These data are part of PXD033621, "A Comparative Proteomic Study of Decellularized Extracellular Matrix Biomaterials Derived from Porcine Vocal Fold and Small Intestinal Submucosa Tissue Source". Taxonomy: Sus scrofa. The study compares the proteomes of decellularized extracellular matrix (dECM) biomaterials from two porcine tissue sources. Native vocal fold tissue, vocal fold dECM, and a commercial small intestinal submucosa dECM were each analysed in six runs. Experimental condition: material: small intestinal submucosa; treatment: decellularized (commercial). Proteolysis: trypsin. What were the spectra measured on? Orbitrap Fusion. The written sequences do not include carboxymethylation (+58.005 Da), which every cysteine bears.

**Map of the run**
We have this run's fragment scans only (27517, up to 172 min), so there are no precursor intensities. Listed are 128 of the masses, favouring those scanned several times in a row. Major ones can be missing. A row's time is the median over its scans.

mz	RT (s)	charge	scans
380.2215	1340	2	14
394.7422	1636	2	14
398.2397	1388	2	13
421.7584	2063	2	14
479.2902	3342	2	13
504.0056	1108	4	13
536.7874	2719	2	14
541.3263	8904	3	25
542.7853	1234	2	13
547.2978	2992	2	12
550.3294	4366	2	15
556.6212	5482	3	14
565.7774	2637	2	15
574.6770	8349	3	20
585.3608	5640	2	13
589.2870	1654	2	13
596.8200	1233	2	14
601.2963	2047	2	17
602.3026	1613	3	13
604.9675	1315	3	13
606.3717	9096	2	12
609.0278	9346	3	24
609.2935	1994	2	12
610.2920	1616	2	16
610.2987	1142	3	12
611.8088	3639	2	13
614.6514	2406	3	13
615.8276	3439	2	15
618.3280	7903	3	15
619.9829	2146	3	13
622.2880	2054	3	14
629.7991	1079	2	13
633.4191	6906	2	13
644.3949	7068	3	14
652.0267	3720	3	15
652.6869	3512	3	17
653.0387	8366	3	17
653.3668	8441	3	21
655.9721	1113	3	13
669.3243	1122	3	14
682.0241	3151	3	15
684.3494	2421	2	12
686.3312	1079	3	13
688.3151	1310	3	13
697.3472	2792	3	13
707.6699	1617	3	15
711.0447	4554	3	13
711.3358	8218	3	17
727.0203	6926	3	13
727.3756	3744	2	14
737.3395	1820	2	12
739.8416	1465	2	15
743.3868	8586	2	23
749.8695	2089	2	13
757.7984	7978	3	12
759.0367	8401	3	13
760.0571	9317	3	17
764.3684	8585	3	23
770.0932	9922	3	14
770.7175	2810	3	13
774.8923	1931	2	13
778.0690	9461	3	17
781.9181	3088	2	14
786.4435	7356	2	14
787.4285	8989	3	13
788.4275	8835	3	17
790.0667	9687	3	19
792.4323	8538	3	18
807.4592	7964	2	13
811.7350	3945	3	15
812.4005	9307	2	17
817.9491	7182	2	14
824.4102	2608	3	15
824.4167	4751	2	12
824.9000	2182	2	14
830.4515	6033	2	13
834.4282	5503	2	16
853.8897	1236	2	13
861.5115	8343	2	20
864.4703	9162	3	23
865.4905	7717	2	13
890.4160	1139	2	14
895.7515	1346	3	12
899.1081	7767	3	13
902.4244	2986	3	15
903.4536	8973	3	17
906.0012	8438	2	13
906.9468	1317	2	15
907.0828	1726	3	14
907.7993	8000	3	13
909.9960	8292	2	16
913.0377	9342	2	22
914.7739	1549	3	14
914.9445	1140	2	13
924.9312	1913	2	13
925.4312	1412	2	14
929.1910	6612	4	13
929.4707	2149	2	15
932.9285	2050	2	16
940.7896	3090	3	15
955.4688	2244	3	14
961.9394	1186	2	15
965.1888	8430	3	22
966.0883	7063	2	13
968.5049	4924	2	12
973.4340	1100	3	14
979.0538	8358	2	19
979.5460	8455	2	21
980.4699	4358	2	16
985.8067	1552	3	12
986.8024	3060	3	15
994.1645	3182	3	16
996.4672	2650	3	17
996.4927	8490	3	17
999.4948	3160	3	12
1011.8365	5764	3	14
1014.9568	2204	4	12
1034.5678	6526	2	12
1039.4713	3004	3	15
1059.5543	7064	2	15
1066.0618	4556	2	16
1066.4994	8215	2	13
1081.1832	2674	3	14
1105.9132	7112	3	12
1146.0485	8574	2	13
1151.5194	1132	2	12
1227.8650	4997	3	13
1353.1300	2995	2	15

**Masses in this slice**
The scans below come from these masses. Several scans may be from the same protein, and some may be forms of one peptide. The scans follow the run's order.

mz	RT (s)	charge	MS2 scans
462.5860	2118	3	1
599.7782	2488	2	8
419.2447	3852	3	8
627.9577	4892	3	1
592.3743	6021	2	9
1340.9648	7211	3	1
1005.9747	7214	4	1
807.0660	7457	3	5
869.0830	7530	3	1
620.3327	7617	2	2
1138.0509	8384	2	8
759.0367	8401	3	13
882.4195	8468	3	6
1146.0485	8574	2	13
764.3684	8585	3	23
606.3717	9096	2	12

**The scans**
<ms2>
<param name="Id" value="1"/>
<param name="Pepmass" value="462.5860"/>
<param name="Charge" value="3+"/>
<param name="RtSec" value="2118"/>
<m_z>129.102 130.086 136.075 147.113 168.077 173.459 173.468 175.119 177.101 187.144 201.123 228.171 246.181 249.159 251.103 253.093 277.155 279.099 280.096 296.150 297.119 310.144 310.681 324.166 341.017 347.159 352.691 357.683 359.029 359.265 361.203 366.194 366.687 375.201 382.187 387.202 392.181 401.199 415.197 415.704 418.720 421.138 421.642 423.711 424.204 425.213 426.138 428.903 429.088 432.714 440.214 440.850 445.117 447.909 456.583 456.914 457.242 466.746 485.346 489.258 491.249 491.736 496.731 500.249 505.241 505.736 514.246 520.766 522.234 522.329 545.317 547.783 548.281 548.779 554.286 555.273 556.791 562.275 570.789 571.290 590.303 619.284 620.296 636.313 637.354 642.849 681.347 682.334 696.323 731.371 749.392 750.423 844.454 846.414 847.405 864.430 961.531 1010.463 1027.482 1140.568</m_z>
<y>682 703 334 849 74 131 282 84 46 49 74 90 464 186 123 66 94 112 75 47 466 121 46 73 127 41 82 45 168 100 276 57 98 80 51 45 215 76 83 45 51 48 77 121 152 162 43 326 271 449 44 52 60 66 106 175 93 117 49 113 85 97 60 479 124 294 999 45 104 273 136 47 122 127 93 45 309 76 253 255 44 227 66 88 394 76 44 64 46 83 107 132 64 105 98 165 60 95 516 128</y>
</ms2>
Possible sequences: unassigned

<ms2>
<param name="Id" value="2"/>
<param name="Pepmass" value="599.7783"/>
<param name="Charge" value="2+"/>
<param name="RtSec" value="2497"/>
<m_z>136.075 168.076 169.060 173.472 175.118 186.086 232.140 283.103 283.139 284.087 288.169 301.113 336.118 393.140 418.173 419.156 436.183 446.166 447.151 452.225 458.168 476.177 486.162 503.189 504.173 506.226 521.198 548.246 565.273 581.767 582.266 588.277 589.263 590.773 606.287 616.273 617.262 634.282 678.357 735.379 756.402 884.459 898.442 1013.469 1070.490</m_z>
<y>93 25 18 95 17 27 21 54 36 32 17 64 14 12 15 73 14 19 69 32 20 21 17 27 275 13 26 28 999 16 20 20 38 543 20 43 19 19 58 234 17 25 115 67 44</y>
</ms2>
Possible sequences:
#1 QGDYGIP(ox)GYGR - 0.90
Peak assignments:
565.273,y5
590.773,p-H2O^2
504.173,b5-NH3
735.379,y7
898.442,y8
136.075,imm(Y)
447.151,b4-NH3
1013.469,y9
301.113,b3
678.357,y6
283.103,b3-H2O
1070.490,y10
616.273,b6-H2O
283.139,y5^2
284.087,b3-NH3
452.225,y4
548.246,y5-NH3
503.189,b5-H2O
186.086,b2
521.198,b5
168.076,b2-H2O
232.140,y2
606.287,a6
617.262,b6-NH3
634.282,b6
446.166,b4-H2O
169.060,b2-NH3
175.118,y1
336.118,internal GDY
393.140,internal GDYG

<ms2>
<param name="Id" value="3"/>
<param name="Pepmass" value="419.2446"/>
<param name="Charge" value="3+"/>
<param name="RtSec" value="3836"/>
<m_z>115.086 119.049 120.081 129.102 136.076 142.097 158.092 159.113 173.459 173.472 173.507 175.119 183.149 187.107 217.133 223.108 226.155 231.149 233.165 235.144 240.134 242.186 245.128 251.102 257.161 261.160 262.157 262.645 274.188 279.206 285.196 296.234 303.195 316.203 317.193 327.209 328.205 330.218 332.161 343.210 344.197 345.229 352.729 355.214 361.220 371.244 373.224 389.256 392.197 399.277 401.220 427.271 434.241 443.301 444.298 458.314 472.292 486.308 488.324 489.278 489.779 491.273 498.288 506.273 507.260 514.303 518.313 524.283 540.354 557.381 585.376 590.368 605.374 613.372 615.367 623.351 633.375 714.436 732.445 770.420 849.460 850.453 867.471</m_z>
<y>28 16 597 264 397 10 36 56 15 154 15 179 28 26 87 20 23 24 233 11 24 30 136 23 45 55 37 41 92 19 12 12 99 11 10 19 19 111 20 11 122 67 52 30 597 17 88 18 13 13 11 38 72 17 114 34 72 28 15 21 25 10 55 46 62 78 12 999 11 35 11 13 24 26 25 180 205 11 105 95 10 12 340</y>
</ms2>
Possible sequences:
#1 FLKPFVYSVR - 0.99
Peak assignments:
524.283,y4
120.081,imm(F)
361.220,y3
136.076,imm(Y)
867.471,y7
233.165,a2
633.375,b5
623.351,y5
175.119,y1
245.128,internal PF
344.197,y3-NH3
732.445,b6
770.420,y6
274.188,y2
373.224,internal KPF
217.133,internal PF-CO
434.241,y7^2
472.292,internal KPFV
507.260,y4-NH3
159.113,internal SV-CO
498.288,y8^2
261.160,b2
506.273,y4-H2O
257.161,y2-NH3
262.645,y4^2
158.092,y1-NH3
458.314,a4
242.186,internal LK
486.308,b4
187.107,internal SV
615.367,b5-H2O
489.779,y8-NH3^2
226.155,internal KP
251.102,internal YS
489.278,y8-H2O^2
223.108,internal YS-CO
389.256,b3
371.244,b3-H2O
850.453,y7-NH3
343.210,y3-H2O
714.436,b6-H2O
235.144,b4-NH3^2
849.460,y7-H2O
317.193,b5^2

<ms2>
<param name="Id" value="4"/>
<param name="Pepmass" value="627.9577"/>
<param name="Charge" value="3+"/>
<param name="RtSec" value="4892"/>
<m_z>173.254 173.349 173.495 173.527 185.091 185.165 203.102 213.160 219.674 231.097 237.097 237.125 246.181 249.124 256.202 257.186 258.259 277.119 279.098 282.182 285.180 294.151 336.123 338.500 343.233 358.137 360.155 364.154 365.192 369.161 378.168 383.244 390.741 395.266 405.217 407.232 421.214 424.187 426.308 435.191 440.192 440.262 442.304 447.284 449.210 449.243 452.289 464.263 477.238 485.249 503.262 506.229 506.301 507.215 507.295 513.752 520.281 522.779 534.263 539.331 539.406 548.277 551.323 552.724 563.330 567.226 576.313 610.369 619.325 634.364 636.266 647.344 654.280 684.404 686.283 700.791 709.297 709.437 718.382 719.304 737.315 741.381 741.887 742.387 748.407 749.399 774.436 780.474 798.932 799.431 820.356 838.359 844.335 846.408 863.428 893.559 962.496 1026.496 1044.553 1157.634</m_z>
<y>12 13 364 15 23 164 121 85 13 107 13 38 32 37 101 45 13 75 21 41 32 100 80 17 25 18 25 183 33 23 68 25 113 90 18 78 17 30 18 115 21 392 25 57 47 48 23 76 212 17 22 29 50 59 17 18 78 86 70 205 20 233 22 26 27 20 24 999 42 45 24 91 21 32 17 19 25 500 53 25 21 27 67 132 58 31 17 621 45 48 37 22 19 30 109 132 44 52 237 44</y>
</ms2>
Possible sequences:
#1 TEFEFTTYDNQVLM(ox)K - 0.90
Peak assignments:
203.102,a2
863.428,y7
231.097,b2
294.151,y2
407.232,y3
277.119,y2-NH3
378.168,b3
507.215,b4
748.407,y6
1026.496,y8
506.301,y4
799.431,y7-CH4SO
634.364,y5
962.496,y8-CH4SO
684.404,y6-CH4SO
846.408,y7-NH3
343.233,y3-CH4SO
360.155,b3-H2O
442.304,y4-CH4SO
636.266,b5-H2O
838.359,b7-H2O
654.280,b5
737.315,b6-H2O
513.752,y8^2

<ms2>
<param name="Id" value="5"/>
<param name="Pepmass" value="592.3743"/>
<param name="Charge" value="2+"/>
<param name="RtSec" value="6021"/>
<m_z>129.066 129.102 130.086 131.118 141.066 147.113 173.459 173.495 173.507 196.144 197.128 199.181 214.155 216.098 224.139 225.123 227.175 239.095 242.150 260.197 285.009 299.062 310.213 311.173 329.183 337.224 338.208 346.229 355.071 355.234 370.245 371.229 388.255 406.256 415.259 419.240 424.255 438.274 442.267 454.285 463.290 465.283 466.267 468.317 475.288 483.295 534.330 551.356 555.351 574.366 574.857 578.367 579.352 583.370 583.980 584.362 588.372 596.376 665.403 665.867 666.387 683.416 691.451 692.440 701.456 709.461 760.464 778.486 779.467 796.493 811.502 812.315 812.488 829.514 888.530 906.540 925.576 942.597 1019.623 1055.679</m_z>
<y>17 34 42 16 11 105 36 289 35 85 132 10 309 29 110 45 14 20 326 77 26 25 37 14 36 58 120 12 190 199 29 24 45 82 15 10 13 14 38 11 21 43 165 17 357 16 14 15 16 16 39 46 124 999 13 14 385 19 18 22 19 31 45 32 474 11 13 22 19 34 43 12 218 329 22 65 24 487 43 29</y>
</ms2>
Possible sequences:
#1 QLLQLLSQIK - 0.99
Peak assignments:
583.370,p-H2O^2
942.597,y8
701.456,y6
588.372,y5
475.288,y4
829.514,y7
242.150,b2
214.155,a2
812.488,y7-NH3
355.234,b3
466.267,b4-NH3
579.352,b5-NH3
338.208,b3-NH3
224.139,b2-H2O
147.113,y1
406.256,y7-H2O^2
260.197,y2
906.540,b8-H2O
337.224,b3-H2O
578.367,b5-H2O
691.451,b6-H2O
388.255,y3
225.123,b2-NH3
811.502,y7-H2O
465.283,b4-H2O
1019.623,b9-H2O
130.086,y1-NH3
442.267,internal QLLS
329.183,internal LSQ
796.493,b7
129.102,y1-H2O
692.440,b6-NH3
216.098,internal SQ
370.245,y3-H2O
1055.679,y9
925.576,y8-NH3
371.229,y3-NH3
778.486,b7-H2O
463.290,y8-NH3^2
779.467,b7-NH3
596.376,b5
468.317,internal LLQL
483.295,b4
415.259,y7^2
227.175,internal LL
311.173,internal LSQ-H2O
709.461,b6
199.181,internal LL-CO

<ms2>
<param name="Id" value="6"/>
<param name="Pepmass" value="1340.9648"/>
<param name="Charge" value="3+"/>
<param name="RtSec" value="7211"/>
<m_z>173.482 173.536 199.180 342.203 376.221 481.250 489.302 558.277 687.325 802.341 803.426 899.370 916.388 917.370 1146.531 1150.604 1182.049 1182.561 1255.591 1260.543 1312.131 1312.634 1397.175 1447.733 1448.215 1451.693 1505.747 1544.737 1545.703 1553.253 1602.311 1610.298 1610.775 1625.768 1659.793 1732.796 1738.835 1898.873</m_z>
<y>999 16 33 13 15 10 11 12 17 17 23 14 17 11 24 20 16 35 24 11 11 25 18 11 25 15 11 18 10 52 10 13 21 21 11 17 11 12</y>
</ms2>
Possible sequences:
#1 LIDSEEDNPNTGLLFASEAHEISSGEDSFLGQELSAAK - 0.90
Peak assignments:
1553.253,y30^2
199.180,a2
1312.634,y25^2 M+1
1255.591,y24^2
1146.531,y22^2
803.426,y8
1625.768,y16
1150.604,y11
1397.175,y27^2
1544.737,y30-NH3^2
687.325,b6
916.388,b8
802.341,b7
1182.049,y23^2
376.221,y4
1451.693,y14
899.370,b8-NH3
342.203,b3
1610.298,y31^2
558.277,b5
1312.131,y25^2
1447.733,y28^2
1738.835,y17
489.302,y5

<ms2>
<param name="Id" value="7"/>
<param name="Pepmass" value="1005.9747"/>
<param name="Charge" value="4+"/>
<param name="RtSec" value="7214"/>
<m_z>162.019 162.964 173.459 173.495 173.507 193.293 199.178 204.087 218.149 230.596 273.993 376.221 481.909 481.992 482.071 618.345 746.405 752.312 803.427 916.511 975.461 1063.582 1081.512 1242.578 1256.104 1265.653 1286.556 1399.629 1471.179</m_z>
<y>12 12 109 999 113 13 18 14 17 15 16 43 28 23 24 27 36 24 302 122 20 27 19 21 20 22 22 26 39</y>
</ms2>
Possible sequences:
#1 LIDSEEDNPNTGLLFASEAHEISSGEDSFLGQELSAAK - 0.60
Peak assignments:
803.427,y8
916.511,y9
376.221,y4
746.405,y7
618.345,y6
1063.582,y10
1265.653,y12
199.178,a2
218.149,y2

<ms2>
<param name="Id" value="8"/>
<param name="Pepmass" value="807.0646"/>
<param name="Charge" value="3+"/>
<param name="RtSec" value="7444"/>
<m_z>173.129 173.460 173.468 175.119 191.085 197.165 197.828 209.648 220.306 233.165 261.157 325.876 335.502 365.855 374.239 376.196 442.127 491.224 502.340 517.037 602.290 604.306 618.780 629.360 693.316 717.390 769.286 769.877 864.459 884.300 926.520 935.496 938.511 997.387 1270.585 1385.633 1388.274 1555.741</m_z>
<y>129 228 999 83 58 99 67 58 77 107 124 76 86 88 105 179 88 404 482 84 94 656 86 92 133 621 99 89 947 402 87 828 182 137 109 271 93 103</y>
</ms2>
Possible sequences:
#1 KIFLP(ox)EDTYM(ox)DVAFLLDNSR - 0.70
Peak assignments:
864.459,y7
935.496,y8
604.306,y5
717.390,y6
502.340,b4
491.224,y4
1385.633,b11
376.196,y3
693.316,b11^2
1555.741,b13
175.119,y1

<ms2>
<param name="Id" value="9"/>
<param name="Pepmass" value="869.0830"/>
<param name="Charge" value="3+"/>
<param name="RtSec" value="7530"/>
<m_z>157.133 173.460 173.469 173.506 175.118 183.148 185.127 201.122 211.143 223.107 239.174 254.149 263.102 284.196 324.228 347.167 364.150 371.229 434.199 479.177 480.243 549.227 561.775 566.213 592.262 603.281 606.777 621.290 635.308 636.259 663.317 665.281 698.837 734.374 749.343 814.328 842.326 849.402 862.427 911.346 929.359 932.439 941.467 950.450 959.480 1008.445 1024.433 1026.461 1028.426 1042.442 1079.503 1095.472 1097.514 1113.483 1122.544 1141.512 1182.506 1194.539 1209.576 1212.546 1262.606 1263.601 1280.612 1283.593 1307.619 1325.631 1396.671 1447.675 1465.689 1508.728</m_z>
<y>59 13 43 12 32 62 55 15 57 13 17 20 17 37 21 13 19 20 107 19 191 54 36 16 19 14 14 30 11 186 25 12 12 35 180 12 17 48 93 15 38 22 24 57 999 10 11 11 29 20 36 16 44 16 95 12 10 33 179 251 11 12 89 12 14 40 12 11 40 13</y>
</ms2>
Possible sequences:
#1 ALVSSM(diox)LDTFDIASYPLISDSGDR - 0.90
Peak assignments:
959.480,y9
1212.546,b11
480.243,y9^2
636.259,y6
749.343,y7
1209.576,y11
434.199,y4
1122.544,y10
862.427,y8
1280.612,y12
183.148,internal PL-CO
157.133,a2
950.450,b9
211.143,internal PL
185.127,b2
549.227,y5
849.402,b8
1097.514,b10
1325.631,b12
1465.689,b14-H2O
284.196,b3
561.775,y10^2
1079.503,b10-H2O
734.374,b7
1194.539,b11-H2O
175.118,y1
621.290,b6
941.467,y9-H2O
932.439,b9-H2O
324.228,internal PLI
371.229,b4
479.177,internal SM(diox)LD
364.150,internal DTF
263.102,internal FD
201.122,internal IS
603.281,b6-H2O
1307.619,b12-H2O
1508.728,y14
347.167,y3
1396.671,b13
1263.601,y12-H2O M+1
1262.606,y12-H2O

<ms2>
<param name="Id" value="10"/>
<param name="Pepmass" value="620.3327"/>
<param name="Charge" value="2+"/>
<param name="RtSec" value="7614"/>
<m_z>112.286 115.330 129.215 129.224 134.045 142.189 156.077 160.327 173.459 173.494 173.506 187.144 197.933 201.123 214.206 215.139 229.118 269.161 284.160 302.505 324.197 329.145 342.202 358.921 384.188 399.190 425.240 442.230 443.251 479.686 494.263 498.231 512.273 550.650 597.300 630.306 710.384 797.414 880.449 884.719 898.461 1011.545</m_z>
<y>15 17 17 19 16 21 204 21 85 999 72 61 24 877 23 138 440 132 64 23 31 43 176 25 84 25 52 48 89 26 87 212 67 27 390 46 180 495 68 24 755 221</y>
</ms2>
Possible sequences:
#1 DIITSIVNDLH - 0.99
Peak assignments:
201.123,a2
898.461,y8
797.414,y7
229.118,b2
597.300,y5
1011.545,y9
498.231,y4
156.077,y1
710.384,y6
342.202,b3
215.139,internal IT
269.161,y2
443.251,b4
384.188,y3
880.449,y8-H2O
512.273,b5-H2O
187.144,internal IT-CO
425.240,b4-H2O
442.230,internal IVND
329.145,internal VND

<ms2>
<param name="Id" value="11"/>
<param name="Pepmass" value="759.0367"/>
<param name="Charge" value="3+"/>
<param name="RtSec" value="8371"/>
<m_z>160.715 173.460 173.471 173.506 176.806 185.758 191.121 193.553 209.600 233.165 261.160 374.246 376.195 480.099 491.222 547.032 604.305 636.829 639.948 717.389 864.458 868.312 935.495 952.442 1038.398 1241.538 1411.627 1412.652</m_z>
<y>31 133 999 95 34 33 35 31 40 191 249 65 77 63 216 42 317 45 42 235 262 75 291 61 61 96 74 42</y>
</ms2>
Possible sequences:
#1 IFLPEDTYM(ox)DVAFLLDNSR - 0.99
Peak assignments:
604.305,y5
935.495,y8
864.458,y7
261.160,b2
717.389,y6
491.222,y4
233.165,a2
1241.538,b10
376.195,y3
374.246,b3

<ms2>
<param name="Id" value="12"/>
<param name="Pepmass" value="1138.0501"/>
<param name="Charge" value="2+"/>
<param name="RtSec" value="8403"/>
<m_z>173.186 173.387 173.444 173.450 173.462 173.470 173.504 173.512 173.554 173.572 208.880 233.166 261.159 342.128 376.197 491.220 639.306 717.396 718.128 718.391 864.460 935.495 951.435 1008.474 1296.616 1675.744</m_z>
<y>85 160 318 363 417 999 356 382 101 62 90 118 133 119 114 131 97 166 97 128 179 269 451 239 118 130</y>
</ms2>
The same neutral mass as scan 11, in a different charge state. The peaks in common include scan 11's b2, y3, y4, y6, y7 and y8.
Possible sequences:
#1 IFLPEDTYM(ox)DVAFLLDNSR - 0.99
Peak assignments:
951.435,y16^2
935.495,y8
864.460,y7
717.396,y6
261.159,b2
491.220,y4
1675.744,y14
342.128,internal PED
233.166,a2
1296.616,y11
376.197,y3

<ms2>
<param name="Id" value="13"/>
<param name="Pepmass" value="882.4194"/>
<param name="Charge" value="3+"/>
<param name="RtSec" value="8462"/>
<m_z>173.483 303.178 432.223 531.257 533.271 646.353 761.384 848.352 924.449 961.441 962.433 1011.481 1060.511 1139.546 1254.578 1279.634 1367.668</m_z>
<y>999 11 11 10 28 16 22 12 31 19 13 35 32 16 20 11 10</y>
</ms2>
Possible sequences:
#1 CPVYPTELVFALDQSYDITEQR - 0.99
Peak assignments:
1011.481,y8
1060.511,b9
924.449,y7
533.271,y4
761.384,y6
1254.578,y10
961.441,b8
646.353,y5
1139.546,y9
848.352,b7
432.223,y3
303.178,y2
1367.668,y11

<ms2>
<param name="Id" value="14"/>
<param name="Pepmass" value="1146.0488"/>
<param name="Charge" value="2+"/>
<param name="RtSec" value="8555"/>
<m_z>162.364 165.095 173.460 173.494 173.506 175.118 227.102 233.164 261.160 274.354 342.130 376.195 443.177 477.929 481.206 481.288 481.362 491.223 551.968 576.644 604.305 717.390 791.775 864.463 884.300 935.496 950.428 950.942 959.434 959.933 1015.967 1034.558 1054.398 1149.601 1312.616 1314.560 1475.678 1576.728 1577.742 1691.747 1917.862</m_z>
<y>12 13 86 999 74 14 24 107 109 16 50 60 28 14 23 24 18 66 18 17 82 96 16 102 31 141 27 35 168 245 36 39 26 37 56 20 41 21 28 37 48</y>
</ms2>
Relative to scan 11, the neutral mass is about 15.99 Da heavier. Recurring here: that scan's b2, y3, y4, y5, y6, y7 and y8.
Possible sequences:
#1 IFLPEDTYM(diox)DVAFLLDNSR - 0.90
Peak assignments:
959.933,y16^2 M+1
959.434,y16^2
935.496,y8
261.160,b2
233.164,a2
864.463,y7
717.390,y6
604.305,y5
491.223,y4
376.195,y3
1312.616,y11
342.130,internal PED
1917.862,y16
1475.678,y12
1034.558,y9
1691.747,y14
1149.601,y10
1015.967,y17^2
1577.742,y13 M+1
443.177,internal PEDT
950.428,y16-H2O^2
227.102,internal PE
1576.728,y13
175.118,y1

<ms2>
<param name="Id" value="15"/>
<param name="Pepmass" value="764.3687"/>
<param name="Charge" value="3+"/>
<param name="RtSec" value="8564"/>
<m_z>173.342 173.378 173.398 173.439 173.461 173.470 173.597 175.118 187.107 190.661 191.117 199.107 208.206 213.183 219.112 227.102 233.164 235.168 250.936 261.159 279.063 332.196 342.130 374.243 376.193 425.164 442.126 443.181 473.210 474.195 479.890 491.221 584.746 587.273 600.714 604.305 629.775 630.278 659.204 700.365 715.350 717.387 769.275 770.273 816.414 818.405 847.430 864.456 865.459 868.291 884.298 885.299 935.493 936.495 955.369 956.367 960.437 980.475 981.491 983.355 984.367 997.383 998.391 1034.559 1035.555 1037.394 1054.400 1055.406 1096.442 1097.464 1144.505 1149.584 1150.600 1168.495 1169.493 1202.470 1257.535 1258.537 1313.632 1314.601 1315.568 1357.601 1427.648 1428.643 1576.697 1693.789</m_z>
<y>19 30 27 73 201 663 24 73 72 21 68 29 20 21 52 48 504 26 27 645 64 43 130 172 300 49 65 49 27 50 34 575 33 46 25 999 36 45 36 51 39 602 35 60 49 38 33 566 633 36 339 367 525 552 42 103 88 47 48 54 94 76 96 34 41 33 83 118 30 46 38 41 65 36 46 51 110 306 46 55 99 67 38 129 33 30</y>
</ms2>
Compared with scan 11, this peptide measures about 16.00 Da heavier. Recurring here: scan 11's b2, b3, y3, y4, y5, y6, y7 and y8. Shifted by that mass: scan 11's b10 to 1257.535.
Possible sequences:
#1 IFLP(ox)EDTYM(ox)DVAFLLDNSR - 0.55
Peak assignments:
604.305,y5
261.159,b2
717.387,y6
491.221,y4
864.456,y7
936.495,y8 M+1
935.493,y8
233.164,a2
376.193,y3
374.243,b3
1257.535,b10
175.118,y1
191.117,internal AF-CO
219.112,internal AF
700.365,y6-NH3
474.195,y4-NH3
587.273,y5-NH3
332.196,internal AFL
1035.555,y9 M+1
1149.584,y10
1427.648,b12
1034.559,y9
847.430,y7-NH3
473.210,y4-H2O

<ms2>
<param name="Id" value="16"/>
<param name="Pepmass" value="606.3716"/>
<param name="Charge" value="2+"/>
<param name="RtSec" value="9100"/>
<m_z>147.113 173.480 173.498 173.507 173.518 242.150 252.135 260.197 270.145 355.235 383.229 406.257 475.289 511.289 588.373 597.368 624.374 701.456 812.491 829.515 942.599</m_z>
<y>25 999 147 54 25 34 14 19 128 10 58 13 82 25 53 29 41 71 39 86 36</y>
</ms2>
Relative to scan 5, the neutral mass is about 27.99 Da heavier. Recurring here: scan 5's y1, y2, y4, y5, y6, y7 and y8. Shifted by that mass: scan 5's b2 to 270.145, b3 to 383.229, b4 to 511.289, b5 to 624.374.
Possible sequences:
#1 (fo)-QLLQLLSQIK - 0.90
Peak assignments:
270.145,b2
829.515,y7
475.289,y4
701.456,y6
383.229,b3
588.373,y5
624.374,b5
812.491,y7-NH3
942.599,y8
242.150,a2
597.368,p-H2O^2
147.113,y1
511.289,b4
260.197,y2
252.135,b2-H2O
406.257,y7-H2O^2
355.235,a3

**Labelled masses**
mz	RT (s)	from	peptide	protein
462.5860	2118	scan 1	no label	-
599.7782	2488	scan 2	QGDYGIP(ox)GYGR	COL6A5
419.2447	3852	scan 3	FLKPFVYSVR	COL6A5
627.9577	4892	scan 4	TEFEFTTYDNQVLM(ox)K	COL6A5
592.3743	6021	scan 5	QLLQLLSQIK	COL6A5
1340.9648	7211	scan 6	LIDSEEDNPNTGLLFASEAHEISSGEDSFLGQELSAAK	COL6A5
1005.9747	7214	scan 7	LIDSEEDNPNTGLLFASEAHEISSGEDSFLGQELSAAK (uncertain)	COL6A5, if the peptide is right
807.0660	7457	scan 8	KIFLP(ox)EDTYM(ox)DVAFLLDNSR (uncertain)	COL6A5, if the peptide is right
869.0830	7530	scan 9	ALVSSM(diox)LDTFDIASYPLISDSGDR	COL6A5
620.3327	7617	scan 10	DIITSIVNDLH	COL6A5
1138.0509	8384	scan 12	IFLPEDTYM(ox)DVAFLLDNSR	COL6A5
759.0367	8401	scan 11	IFLPEDTYM(ox)DVAFLLDNSR	COL6A5
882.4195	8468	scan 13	CPVYPTELVFALDQSYDITEQR	COL6A5
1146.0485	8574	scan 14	IFLPEDTYM(diox)DVAFLLDNSR	COL6A5
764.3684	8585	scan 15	IFLP(ox)EDTYM(ox)DVAFLLDNSR (uncertain)	COL6A5, if the peptide is right
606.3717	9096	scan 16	(fo)-QLLQLLSQIK	COL6A5

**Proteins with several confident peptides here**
- Scans 2, 3, 4, 5, 6, 9, 10, 11, 12, 13, 14 and 16: 9 peptides of Collagen alpha-5(VI) chain (COL6A5, A0A8D1H7U8). These scans cover residues 1643-1653, 1745-1766, 1772-1782, 1817-1826, 1948-1966, 1978-2001, 2020-2034, 2145-2154 and 2171-2208 of its 2593 residues. Scans 7, 8 and 15 may belong here too.